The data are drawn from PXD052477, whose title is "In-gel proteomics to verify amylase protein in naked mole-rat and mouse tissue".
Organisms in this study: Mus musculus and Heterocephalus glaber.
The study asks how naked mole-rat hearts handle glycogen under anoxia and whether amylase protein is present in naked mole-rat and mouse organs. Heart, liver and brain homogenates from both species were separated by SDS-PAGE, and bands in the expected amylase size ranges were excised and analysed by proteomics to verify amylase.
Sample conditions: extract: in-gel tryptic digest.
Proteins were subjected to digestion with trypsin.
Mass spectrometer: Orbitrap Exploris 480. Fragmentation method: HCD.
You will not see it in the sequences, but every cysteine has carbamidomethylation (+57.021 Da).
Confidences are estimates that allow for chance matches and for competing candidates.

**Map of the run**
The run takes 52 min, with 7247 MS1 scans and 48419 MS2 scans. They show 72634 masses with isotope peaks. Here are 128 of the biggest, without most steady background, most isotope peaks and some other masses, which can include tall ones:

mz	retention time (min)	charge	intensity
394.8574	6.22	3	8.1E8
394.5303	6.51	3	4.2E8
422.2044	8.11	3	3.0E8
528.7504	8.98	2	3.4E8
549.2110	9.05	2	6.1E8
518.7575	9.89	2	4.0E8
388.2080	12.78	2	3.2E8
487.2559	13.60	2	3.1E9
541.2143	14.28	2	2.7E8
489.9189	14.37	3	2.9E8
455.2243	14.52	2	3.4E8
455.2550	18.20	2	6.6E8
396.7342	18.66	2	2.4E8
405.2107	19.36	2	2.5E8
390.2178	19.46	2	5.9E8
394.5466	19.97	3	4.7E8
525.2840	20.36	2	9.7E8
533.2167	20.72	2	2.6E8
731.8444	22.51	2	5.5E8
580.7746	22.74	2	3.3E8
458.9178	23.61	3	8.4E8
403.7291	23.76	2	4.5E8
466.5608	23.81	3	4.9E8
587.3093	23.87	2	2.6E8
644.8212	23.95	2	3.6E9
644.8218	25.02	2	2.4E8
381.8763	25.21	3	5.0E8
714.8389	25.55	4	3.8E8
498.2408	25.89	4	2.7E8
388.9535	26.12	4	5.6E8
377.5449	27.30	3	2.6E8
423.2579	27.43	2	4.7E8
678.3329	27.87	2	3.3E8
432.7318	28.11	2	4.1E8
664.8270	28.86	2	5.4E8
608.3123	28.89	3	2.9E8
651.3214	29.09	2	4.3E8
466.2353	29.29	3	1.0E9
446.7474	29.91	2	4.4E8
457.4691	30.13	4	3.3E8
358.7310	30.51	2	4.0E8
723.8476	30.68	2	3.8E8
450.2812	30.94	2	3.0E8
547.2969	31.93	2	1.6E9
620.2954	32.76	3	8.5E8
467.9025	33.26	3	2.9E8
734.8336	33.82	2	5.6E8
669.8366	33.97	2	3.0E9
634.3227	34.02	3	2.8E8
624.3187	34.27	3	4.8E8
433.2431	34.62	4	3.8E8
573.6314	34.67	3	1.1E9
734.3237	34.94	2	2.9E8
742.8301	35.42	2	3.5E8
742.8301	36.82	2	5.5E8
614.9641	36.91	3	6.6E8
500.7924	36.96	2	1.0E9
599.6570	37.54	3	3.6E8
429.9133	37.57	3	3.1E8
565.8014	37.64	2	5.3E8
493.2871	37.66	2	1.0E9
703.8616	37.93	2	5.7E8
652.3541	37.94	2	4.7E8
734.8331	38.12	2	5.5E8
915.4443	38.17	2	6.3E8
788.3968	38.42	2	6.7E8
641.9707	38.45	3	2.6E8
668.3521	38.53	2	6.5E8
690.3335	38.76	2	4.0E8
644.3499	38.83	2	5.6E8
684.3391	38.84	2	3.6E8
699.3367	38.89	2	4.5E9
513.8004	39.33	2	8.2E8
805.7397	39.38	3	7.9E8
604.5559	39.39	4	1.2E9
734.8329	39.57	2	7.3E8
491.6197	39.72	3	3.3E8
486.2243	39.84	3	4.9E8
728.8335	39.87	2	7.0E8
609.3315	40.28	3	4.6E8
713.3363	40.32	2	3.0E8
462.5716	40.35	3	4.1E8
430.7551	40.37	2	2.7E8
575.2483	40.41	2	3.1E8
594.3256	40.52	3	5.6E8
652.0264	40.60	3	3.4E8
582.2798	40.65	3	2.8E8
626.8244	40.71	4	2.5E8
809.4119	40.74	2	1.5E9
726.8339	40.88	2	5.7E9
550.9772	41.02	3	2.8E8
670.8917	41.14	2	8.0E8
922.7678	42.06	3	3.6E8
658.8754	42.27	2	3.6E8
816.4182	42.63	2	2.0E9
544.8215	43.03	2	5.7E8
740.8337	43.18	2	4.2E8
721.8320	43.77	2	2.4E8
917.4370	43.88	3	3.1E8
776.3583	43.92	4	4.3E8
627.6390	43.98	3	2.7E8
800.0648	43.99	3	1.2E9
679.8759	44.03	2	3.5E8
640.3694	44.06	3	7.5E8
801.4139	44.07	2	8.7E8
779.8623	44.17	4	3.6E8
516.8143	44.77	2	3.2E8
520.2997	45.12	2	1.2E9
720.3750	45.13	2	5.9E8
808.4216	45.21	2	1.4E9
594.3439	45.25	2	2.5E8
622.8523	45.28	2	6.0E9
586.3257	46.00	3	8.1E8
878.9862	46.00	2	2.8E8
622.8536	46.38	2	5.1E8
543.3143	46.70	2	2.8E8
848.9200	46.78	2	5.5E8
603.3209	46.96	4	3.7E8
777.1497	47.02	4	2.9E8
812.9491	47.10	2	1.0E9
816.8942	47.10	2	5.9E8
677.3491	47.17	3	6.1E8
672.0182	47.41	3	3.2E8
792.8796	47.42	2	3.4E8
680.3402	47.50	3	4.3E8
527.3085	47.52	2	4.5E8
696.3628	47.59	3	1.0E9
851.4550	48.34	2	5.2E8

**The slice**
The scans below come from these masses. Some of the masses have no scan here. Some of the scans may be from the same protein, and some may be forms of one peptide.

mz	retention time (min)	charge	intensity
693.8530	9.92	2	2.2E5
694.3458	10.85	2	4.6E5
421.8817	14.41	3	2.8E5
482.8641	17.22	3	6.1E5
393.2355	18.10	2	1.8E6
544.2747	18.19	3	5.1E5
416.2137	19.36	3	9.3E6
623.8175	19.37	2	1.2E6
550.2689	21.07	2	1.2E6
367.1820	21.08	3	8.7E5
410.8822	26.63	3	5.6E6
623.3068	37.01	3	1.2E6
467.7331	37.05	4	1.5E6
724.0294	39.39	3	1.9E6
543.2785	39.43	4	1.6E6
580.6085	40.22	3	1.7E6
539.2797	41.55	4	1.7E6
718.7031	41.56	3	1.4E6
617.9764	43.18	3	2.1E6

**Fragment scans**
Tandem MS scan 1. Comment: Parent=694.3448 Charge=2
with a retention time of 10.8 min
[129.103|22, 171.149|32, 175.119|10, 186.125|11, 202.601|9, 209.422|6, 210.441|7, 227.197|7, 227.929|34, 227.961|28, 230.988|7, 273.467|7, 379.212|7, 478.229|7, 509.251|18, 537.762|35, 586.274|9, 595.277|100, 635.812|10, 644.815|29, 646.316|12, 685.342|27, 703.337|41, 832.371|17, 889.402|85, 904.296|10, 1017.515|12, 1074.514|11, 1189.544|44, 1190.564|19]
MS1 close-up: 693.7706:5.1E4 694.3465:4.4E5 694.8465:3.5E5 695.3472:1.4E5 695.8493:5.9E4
Marked peaks: 175.119 y1 +R; 478.229 y4 +STD; 646.316 y6 +PA; 703.337 y7 +G; 832.371 y8 +E; 889.402 y9 +G; 509.251 y10^2+ +K; 1074.514 y11 +G; 537.762 y11^2+; 1189.544 y12 +N[Deamidated]; 595.277 y12^2+; 644.815 y13^2+ +V; 586.274 y12-H2O^2+; 635.812 y13-H2O^2+; 171.149 a2; 186.125 int GK
Top hit: VVN[Deamidated]GKGEGPASTDR - 0.99

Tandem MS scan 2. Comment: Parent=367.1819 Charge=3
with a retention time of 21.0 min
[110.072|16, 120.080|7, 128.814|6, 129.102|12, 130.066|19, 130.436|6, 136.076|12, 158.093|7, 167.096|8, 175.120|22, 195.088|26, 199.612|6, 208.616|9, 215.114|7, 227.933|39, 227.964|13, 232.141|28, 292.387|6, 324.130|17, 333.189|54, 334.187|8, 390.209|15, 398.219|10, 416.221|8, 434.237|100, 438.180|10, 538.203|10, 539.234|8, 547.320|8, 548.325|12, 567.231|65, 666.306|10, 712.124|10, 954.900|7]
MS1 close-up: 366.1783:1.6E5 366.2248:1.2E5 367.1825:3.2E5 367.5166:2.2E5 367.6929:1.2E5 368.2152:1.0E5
Marked peaks: 175.120 y1 +R; 232.141 y2 +G; 333.189 y3 +T; 167.096 y3^2+; 434.237 y4 +T; 195.088 b2 +GH; 324.130 b3 +E; 567.231 b5 +WG; 666.306 b6 +V; 158.093 y1-NH3; 215.114 y2-NH3; 416.221 y4-H2O; 208.616 y4-H2O^2+; 539.234 a5; 110.072 immonium H
Top hit: GHEWGVTTGR - 0.99

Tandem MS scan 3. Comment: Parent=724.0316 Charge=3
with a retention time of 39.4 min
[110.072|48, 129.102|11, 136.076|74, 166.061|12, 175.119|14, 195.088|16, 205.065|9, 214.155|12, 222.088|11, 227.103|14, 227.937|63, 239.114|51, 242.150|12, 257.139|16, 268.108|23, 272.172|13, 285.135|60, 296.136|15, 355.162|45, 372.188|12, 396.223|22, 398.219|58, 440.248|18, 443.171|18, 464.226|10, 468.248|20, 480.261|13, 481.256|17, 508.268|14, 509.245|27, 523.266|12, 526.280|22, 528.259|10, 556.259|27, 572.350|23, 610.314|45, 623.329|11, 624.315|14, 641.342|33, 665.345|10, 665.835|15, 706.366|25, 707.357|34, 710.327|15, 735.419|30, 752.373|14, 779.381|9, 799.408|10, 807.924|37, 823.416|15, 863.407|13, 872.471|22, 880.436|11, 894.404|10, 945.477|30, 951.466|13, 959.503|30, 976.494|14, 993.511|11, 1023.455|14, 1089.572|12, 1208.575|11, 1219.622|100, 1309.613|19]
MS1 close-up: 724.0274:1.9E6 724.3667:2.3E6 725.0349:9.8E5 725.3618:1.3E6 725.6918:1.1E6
Marked peaks: 175.119 y1 +R; 572.350 y5; 735.419 y6 +Y; 872.471 y7 +H; 959.503 y8 +S; 480.261 y8^2+; 1219.622 y10 +PY; 610.314 y10^2+; 807.924 y14^2+; 239.114 b2 +TH; 296.136 b3 +G; 443.171 b4 +M[Oxidation]; 222.088 b4^2+; 556.259 b5 +L; 710.327 b7 +PG; 823.416 b8 +L; 951.466 b9 +Q; 665.345 y11-H2O^2+; 665.835 y11-NH3^2+; 799.408 y14-NH3^2+; 528.259 a5; 195.088 int HG; 205.065 int GM[Oxidation]; 214.155 int LQ-CO; 242.150 int LQ; 396.223 int PGLQ; 110.072 immonium H; 136.076 immonium Y
Top hit: THGM[Oxidation]LPGLQPYSHYALNVR - 0.99

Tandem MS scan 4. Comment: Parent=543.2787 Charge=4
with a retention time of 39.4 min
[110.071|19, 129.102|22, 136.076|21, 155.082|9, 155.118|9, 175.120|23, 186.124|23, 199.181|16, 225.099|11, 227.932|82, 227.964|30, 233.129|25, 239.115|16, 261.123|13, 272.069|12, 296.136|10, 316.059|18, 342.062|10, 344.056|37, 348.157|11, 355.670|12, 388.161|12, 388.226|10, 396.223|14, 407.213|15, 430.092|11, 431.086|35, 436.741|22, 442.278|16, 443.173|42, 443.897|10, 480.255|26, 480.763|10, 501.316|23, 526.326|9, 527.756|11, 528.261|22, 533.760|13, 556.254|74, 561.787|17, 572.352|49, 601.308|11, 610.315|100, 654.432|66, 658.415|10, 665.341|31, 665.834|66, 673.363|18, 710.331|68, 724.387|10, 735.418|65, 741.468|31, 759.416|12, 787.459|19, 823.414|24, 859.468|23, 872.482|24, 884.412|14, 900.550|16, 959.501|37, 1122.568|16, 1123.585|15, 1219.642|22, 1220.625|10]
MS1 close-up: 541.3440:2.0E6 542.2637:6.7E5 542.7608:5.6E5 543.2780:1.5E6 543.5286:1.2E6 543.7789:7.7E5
The same neutral mass as scan 3, at another charge and at about the same time. Shared peaks include that scan's y1, y5, y6, y7, y8, y8^2+, y10 and y10^2+.
Marked peaks: 175.120 y1 +R; 388.226 y3 +NV; 501.316 y4 +L; 572.352 y5 +A; 735.418 y6 +Y; 872.482 y7 +H; 436.741 y7^2+; 959.501 y8 +S; 480.255 y8^2+; 1122.568 y9 +Y; 561.787 y9^2+; 1219.642 y10 +P; 610.315 y10^2+; 407.213 y10^3+; 239.115 b2 +TH; 296.136 b3 +G; 443.173 b4 +M[Oxidation]; 556.254 b5 +L; 710.331 b7 +PG; 355.670 b7^2+; 823.414 b8 +L; 601.308 y10-H2O^2+; 665.341 y11-H2O^2+; 665.834 y11-NH3^2+; 759.416 b8-CH4SO; 528.261 a5; 155.082 int PG; 225.099 int SH; 233.129 int PY-CO; 261.123 int PY; 348.157 int PYS; 388.161 int YSH; 396.223 int PGLQ; 110.071 immonium H; 136.076 immonium Y
Top hit: THGM[Oxidation]LPGLQPYSHYALNVR - 0.99

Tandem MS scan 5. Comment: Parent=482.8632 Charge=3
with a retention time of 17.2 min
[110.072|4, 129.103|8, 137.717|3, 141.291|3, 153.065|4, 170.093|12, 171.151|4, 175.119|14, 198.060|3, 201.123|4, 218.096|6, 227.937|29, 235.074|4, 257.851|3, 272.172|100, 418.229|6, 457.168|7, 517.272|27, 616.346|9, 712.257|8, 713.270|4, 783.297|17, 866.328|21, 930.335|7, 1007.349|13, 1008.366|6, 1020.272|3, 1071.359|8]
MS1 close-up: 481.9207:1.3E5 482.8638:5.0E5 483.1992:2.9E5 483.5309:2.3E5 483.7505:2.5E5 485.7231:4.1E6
Marked peaks: none
Top hit: unidentified

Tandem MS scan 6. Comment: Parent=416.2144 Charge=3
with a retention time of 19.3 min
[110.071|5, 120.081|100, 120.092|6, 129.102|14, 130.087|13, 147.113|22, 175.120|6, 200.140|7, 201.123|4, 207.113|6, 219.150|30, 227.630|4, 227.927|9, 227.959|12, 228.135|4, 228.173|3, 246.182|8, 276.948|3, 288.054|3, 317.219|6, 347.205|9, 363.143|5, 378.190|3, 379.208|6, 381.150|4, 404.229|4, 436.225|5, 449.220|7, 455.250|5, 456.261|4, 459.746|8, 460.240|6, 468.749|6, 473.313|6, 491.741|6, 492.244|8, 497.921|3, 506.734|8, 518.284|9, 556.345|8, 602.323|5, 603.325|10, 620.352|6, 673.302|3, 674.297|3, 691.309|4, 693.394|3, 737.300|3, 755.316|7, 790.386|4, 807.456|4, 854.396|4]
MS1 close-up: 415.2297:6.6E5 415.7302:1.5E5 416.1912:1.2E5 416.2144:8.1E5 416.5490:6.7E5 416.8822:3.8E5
Marked peaks: 147.113 y1 +K; 246.182 y2 +V; 317.219 y3 +A; 473.313 y5 +GV; 620.352 y6 +M[Oxidation]; 379.208 y7^2+ +H; 436.225 y8^2+ +N; 129.102 y1-H2O; 130.087 y1-NH3; 228.173 y2-H2O; 556.345 y6-CH4SO; 603.325 y6-NH3; 347.205 y7-CH4SO^2+; 807.456 y8-CH4SO; 404.229 y8-CH4SO^2+; 491.741 y9-H2O^2+; 492.244 y9-NH3^2+; 219.150 a2; 228.135 int GVA; 363.143 int ENH-H2O; 381.150 int ENH; 110.071 immonium H; 120.081 immonium F
Top hit: FVENHM[Oxidation]GVAVK - 0.99

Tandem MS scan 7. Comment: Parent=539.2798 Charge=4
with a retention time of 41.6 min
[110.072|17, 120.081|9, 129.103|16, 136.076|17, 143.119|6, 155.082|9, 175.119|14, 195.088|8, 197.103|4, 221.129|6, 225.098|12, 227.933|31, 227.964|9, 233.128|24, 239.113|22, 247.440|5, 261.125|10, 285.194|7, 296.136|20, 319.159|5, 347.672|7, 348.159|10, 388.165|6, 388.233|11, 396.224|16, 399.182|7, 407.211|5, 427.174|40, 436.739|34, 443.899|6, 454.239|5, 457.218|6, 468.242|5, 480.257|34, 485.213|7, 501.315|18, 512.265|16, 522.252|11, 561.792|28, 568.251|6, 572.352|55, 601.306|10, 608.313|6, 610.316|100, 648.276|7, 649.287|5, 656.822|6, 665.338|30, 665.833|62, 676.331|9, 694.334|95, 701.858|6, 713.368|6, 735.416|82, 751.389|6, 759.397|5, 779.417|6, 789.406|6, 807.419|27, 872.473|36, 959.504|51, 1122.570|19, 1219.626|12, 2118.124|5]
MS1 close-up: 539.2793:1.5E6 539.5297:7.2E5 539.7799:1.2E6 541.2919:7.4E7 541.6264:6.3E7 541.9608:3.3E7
Against scan 3, this peptide measures about 15.98 Da lighter. The peaks in common include that scan's y1, y5, y6, y7, y8, y8^2+, y10 and y10^2+. Shifted by that mass: scan 3's b7 to 694.334, b8 to 807.419.
Marked peaks: 175.119 y1 +R; 388.233 y3 +NV; 501.315 y4 +L; 572.352 y5 +A; 735.416 y6 +Y; 872.473 y7 +H; 436.739 y7^2+; 959.504 y8 +S; 480.257 y8^2+; 1122.570 y9 +Y; 561.792 y9^2+; 1219.626 y10 +P; 610.316 y10^2+; 407.211 y10^3+; 759.397 y13^2+ +GLQ; 239.113 b2 +TH; 296.136 b3 +G; 427.174 b4 +M; 319.159 b6^2+ +LP; 694.334 b7 +G; 347.672 b7^2+; 807.419 b8 +L; 468.242 b9^2+ +Q; 601.306 y10-H2O^2+; 665.338 y11-H2O^2+; 665.833 y11-NH3^2+; 522.252 b5-H2O; 676.331 b7-H2O; 789.406 b8-H2O; 399.182 a4; 155.082 int PG; 195.088 int HG; 197.103 int SH-CO; 225.098 int SH; 233.128 int PY-CO; 261.125 int PY; 396.224 int PGLQ; 485.213 int PYSH; 648.276 int PYSHY; 110.072 immonium H; 136.076 immonium Y
Top hit: THGMLPGLQPYSHYALNVR - 0.99

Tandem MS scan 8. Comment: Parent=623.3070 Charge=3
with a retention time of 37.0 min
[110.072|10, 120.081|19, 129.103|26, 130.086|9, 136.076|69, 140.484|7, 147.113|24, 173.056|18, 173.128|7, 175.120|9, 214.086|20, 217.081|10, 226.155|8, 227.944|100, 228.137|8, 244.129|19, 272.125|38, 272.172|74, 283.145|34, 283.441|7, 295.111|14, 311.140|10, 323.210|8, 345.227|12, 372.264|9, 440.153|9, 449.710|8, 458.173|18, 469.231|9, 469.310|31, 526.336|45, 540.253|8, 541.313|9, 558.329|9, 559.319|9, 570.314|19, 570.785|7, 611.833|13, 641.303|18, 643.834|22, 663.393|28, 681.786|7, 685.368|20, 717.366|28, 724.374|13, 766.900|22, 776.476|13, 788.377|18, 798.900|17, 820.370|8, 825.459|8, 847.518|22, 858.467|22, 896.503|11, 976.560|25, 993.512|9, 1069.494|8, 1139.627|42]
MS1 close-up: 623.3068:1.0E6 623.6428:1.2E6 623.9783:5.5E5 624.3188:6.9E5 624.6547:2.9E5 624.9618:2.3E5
Marked peaks: 147.113 y1 +K; 372.264 y3 +PK; 469.310 y4 +P; 526.336 y5 +G; 663.393 y6 +H; 776.476 y7 +L; 847.518 y8 +A; 976.560 y9 +E; 1139.627 y10 +Y; 570.314 y10^2+; 643.834 y11^2+ +M[Oxidation]; 717.366 y12^2+ +F; 798.900 y13^2+ +Y; 173.056 b2 +DG; 272.125 b3 +V; 129.103 y1-H2O; 130.086 y1-NH3; 611.833 y11-CH4SO^2+; 685.368 y12-CH4SO^2+; 766.900 y13-CH4SO^2+; 244.129 a3; 226.155 int PK; 283.145 int YF-CO; 295.111 int FM[Oxidation]; 311.140 int YF; 323.210 int PPK; 440.153 int M[Oxidation]YE; 458.173 int YFM[Oxidation]; 110.072 immonium H; 120.081 immonium F; 136.076 immonium Y
Top hit: DGVYFM[Oxidation]YEALHGPPKK - 0.99

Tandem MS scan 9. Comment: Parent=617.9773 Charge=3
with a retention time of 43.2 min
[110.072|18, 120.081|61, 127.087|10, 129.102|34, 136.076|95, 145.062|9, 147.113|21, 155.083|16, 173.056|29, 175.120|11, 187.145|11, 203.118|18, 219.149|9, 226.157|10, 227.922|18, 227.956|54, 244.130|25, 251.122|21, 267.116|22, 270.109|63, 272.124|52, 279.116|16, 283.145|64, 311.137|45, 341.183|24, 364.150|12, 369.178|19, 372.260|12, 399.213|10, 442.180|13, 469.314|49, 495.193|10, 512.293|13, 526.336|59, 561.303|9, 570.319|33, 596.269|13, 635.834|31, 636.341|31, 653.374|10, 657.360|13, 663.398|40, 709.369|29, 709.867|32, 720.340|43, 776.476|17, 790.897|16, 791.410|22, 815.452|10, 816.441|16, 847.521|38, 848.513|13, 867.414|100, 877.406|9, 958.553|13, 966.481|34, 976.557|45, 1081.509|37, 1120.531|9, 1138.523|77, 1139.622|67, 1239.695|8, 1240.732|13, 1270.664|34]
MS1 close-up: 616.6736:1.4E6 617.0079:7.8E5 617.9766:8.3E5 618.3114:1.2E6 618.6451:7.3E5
Relative to scan 8, this peptide measures about 15.99 Da lighter. Recurring here: that scan's y4, y5, y6, y7, y8, y9, y10 and y10^2+. Moved by the same mass, divided by the ion's charge: scan 8's y11^2+ to 635.834, y12^2+ to 709.369, y13^2+ to 790.897.
Marked peaks: 147.113 y1 +K; 372.260 y3 +PK; 469.314 y4 +P; 526.336 y5 +G; 663.398 y6 +H; 776.476 y7 +L; 847.521 y8 +A; 976.557 y9 +E; 1139.622 y10 +Y; 570.319 y10^2+; 1270.664 y11 +M; 635.834 y11^2+; 709.369 y12^2+ +F; 790.897 y13^2+ +Y; 173.056 b2 +DG; 272.124 b3 +V; 129.102 y1-H2O; 958.553 y9-H2O; 561.303 y10-H2O^2+; 145.062 a2; 244.130 a3; 127.087 int GP-CO; 155.083 int GP; 226.157 int PK; 251.122 int FM-CO; 279.116 int FM; 283.145 int YF-CO; 311.137 int YF; 364.150 int YEA; 442.180 int YFM; 495.193 int MYEA; 110.072 immonium H; 120.081 immonium F; 136.076 immonium Y; 636.341 y11^2+ 13C; 709.867 y12^2+ 13C
Top hit: DGVYFMYEALHGPPKK - 0.99

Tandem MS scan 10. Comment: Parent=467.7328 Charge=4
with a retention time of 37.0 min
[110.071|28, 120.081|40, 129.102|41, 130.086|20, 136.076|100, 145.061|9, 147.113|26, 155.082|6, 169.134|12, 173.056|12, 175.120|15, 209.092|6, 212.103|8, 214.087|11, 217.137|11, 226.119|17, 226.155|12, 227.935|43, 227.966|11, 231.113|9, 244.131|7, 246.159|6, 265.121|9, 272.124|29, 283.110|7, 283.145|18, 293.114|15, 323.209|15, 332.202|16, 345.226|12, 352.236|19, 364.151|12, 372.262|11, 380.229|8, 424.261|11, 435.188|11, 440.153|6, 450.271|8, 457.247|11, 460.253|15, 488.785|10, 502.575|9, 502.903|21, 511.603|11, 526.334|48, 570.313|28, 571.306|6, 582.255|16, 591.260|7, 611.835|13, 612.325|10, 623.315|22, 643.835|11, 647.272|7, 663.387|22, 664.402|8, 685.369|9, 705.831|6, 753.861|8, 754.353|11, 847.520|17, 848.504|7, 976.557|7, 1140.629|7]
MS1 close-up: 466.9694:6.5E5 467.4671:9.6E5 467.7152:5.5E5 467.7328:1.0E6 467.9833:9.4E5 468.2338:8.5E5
The same neutral mass as scan 8, at another charge and at about the same time. Recurring here: that scan's y1, y3, y5, y6, y8, y9, y10^2+ and y11^2+.
Marked peaks: 147.113 y1 +K; 372.262 y3 +PK; 526.334 y5 +GP; 663.387 y6 +H; 332.202 y6^2+; 847.520 y8 +AL; 424.261 y8^2+; 976.557 y9 +E; 488.785 y9^2+; 570.313 y10^2+ +Y; 643.835 y11^2+ +M[Oxidation]; 173.056 b2 +DG; 272.124 b3 +V; 435.188 b4 +Y; 582.255 b5 +F; 129.102 y1-H2O; 130.086 y1-NH3; 380.229 y7-NH3^2+; 611.835 y11-CH4SO^2+; 145.061 a2; 244.131 a3; 155.082 int GP; 226.155 int PK; 265.121 int YE-CO; 293.114 int YE; 323.209 int PPK; 364.151 int YEA; 110.071 immonium H; 120.081 immonium F; 136.076 immonium Y
Top hit: DGVYFM[Oxidation]YEALHGPPKK - 0.99

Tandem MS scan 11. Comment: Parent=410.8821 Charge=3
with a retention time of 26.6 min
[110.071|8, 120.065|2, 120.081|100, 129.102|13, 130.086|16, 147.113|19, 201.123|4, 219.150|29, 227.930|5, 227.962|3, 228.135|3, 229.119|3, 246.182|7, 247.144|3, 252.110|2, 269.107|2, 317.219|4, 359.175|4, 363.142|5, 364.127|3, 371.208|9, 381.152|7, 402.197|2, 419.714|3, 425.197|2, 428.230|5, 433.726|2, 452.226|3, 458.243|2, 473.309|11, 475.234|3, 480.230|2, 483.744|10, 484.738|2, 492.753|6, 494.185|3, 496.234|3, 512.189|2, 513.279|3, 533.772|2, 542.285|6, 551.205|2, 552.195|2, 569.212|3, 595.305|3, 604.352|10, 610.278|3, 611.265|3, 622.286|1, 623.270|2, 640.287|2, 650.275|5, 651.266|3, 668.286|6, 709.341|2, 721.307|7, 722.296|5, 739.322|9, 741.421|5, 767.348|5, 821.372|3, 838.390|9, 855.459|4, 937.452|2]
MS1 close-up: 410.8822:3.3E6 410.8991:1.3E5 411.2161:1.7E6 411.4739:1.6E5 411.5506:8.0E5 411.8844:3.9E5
Relative to scan 6, the neutral mass is about 16.00 Da lighter. The peaks in common include scan 6's y1, y2, y3 and y5. Shifted by that mass, divided by the ion's charge: that scan's y6 to 604.352, y7^2+ to 371.208, y8^2+ to 428.230.
Marked peaks: 147.113 y1 +K; 246.182 y2 +V; 317.219 y3 +A; 473.309 y5 +GV; 604.352 y6 +M; 371.208 y7^2+ +H; 855.459 y8 +N; 428.230 y8^2+; 492.753 y9^2+ +E; 542.285 y10^2+ +V; 247.144 b2 +FV; 129.102 y1-H2O; 130.086 y1-NH3; 419.714 y8-NH3^2+; 483.744 y9-H2O^2+; 533.772 y10-NH3^2+; 219.150 a2; 201.123 int VE-CO; 228.135 int GVA; 229.119 int VE; 252.110 int NH; 269.107 int HM; 359.175 int MGVA; 363.142 int ENH-H2O; 381.152 int ENH; 425.197 int HMGV; 512.189 int ENHM; 110.071 immonium H; 120.081 immonium F
Top hit: FVENHMGVAVK - 0.99

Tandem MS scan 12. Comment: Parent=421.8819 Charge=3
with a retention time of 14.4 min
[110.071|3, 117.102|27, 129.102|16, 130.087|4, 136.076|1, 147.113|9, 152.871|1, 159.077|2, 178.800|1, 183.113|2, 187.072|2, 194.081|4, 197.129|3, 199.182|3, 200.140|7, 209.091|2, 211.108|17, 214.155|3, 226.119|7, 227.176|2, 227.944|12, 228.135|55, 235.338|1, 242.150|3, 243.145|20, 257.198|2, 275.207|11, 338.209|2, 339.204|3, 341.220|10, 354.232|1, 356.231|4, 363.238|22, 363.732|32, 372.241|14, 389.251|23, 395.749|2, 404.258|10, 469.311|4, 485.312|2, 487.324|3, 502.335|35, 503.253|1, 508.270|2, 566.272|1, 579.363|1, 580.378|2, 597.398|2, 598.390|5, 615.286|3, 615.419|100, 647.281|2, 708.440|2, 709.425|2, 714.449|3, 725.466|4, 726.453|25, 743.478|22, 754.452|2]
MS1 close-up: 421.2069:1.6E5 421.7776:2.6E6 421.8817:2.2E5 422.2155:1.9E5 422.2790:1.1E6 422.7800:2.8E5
Marked peaks: none
Top hit: unidentified

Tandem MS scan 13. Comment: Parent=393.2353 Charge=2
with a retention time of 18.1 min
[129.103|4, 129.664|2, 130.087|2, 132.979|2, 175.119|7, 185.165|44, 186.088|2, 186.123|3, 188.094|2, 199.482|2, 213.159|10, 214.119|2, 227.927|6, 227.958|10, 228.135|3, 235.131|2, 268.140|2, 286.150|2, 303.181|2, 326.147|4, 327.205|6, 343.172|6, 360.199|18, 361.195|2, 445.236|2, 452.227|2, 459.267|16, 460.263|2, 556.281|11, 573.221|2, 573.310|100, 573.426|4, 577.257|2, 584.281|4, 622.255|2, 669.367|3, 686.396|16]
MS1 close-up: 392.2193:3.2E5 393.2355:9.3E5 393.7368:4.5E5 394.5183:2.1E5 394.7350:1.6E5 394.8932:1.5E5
Marked peaks: 175.119 y1 +R; 303.181 y2 +Q; 360.199 y3 +G; 459.267 y4 +V; 573.310 y5 +N; 686.396 y6 +I; 213.159 b2 +VI; 327.205 b3 +N; 286.150 y2-NH3; 343.172 y3-NH3; 556.281 y5-NH3; 669.367 y6-NH3; 185.165 a2; 186.088 int GQ; 186.123 int NV-CO; 214.119 int NV; 228.135 int IN
Top hit: VINVGQR - 0.99

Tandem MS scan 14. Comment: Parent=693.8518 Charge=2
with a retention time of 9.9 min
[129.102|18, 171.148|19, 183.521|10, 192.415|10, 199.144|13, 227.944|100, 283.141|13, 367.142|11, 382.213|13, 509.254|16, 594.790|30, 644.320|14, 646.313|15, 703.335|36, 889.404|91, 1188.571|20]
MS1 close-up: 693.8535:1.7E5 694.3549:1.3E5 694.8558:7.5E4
Against scan 1, this peptide measures about 0.99 Da lighter. The peaks in common include that scan's y6, y7, y9 and y10^2+. Moved by the same mass, divided by the ion's charge: that scan's y12 to 1188.571, y12^2+ to 594.790, y13^2+ to 644.320.
Marked peaks: 646.313 y6; 703.335 y7 +G; 889.404 y9 +GE; 509.254 y10^2+ +K; 1188.571 y12 +NG; 594.790 y12^2+; 644.320 y13^2+ +V; 199.144 b2 +VV; 171.148 a2
Top hit: VVNGKGEGPASTDR - 0.90

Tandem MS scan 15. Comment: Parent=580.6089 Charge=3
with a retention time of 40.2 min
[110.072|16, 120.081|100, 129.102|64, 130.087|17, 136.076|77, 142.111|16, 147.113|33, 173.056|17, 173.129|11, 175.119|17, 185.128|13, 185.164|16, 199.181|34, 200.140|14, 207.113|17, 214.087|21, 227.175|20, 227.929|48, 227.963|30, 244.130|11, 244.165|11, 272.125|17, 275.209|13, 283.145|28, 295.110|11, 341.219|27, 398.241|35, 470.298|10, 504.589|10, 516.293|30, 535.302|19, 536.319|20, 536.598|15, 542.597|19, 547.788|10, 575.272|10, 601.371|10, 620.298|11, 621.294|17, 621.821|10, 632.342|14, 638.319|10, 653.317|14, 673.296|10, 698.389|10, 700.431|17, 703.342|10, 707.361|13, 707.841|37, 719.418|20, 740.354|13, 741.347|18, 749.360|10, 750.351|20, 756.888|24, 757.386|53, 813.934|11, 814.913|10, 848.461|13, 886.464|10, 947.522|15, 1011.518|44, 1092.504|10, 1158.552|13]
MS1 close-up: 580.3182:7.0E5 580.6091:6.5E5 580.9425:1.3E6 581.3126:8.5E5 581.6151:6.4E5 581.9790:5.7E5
Compared with scan 8, the neutral mass is about 128.09 Da lighter. Recurring here: that scan's b2, b3 and y1. Shifted by that mass: that scan's y3 to 244.165 (y2 here), y4 to 341.219 (y3 here), y5 to 398.241 (y4 here), y6 to 535.302 (y5 here), y8 to 719.418 (y7 here).
Marked peaks: 147.113 y1 +K; 244.165 y2 +P; 341.219 y3 +P; 398.241 y4 +G; 535.302 y5 +H; 719.418 y7 +AL; 848.461 y8 +E; 1011.518 y9 +Y; 1158.552 y10 +M[Oxidation]; 653.317 y11^2+ +F; 173.056 b2 +DG; 272.125 b3 +V; 129.102 y1-H2O; 130.087 y1-NH3; 244.130 a3; 110.072 immonium H; 120.081 immonium F; 136.076 immonium Y
Top hit: DGVYFM[Oxidation]YEALHGPPK - 0.99

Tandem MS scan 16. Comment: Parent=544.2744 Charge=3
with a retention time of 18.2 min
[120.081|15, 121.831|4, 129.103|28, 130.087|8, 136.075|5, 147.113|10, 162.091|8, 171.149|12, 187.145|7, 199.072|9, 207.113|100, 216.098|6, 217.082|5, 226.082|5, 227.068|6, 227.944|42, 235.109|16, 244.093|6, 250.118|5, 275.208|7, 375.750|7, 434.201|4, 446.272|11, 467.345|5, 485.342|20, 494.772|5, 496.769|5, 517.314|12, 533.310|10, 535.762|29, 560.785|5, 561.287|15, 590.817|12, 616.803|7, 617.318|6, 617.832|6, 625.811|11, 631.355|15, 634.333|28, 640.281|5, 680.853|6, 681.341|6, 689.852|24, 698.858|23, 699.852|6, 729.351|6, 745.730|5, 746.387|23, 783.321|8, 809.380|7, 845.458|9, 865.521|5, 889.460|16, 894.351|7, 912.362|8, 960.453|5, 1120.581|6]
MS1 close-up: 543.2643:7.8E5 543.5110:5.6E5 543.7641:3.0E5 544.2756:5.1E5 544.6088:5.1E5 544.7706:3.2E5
Marked peaks: 147.113 y1 +K; 275.208 y2 +K; 485.342 y4 +PL; 375.750 y6^2+ +HK; 865.521 y7 +D; 533.310 y9^2+ +AE; 590.817 y10^2+ +D; 634.333 y11^2+ +S; 698.858 y12^2+ +E; 235.109 b2 +SF; 129.103 y1-H2O; 130.087 y1-NH3; 625.811 y11-NH3^2+; 689.852 y12-H2O^2+; 207.113 a2; 199.072 int ES-H2O; 217.082 int ES; 120.081 immonium F
Top hit: SFESDAEDHKPLKK - 0.99

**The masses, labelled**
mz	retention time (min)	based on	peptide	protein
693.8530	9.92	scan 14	VVNGKGEGPASTDR	Nrcam (or a close relative)
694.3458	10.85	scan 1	VVN[Deamidated]GKGEGPASTDR	Nrcam (or a close relative)
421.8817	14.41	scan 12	unassigned	-
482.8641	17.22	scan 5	unassigned	-
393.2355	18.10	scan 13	VINVGQR	Pfkfb2
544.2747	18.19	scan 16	SFESDAEDHKPLKK	Nrcam
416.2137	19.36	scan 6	FVENHM[Oxidation]GVAVK	Adss1
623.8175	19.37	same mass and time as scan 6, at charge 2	FVENHM[Oxidation]GVAVK	Adss1
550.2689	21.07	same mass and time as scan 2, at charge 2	GHEWGVTTGR	Adss1
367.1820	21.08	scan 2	GHEWGVTTGR	Adss1
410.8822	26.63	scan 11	FVENHMGVAVK	Adss1
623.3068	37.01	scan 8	DGVYFM[Oxidation]YEALHGPPKK	Adss1
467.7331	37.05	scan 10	DGVYFM[Oxidation]YEALHGPPKK	Adss1
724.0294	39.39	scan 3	THGM[Oxidation]LPGLQPYSHYALNVR	Nrcam (or a close relative)
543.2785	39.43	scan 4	THGM[Oxidation]LPGLQPYSHYALNVR	Nrcam (or a close relative)
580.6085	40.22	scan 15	DGVYFM[Oxidation]YEALHGPPK	Adss1
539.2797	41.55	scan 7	THGMLPGLQPYSHYALNVR	Nrcam (or a close relative)
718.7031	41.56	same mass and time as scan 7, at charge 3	THGMLPGLQPYSHYALNVR	Nrcam (or a close relative)
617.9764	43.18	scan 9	DGVYFMYEALHGPPKK	Adss1

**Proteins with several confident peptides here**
- Scans 1, 3, 4, 7, 14 and 16: 3 peptides of Isoform 3 of Neuronal cell adhesion molecule (Nrcam, Q810U4-3, Mus musculus). These scans cover residues 905-937 and 1179-1192 of its 1260 residues. 2 of the peptides could also come from a close relative.
- Scans 2, 6, 8, 9, 10, 11 and 15: 4 peptides of Adenylosuccinate synthetase isozyme 1 (Adss1, P28650, Mus musculus). These scans cover residues 234-249, 326-335 and 432-442 of its 457 residues.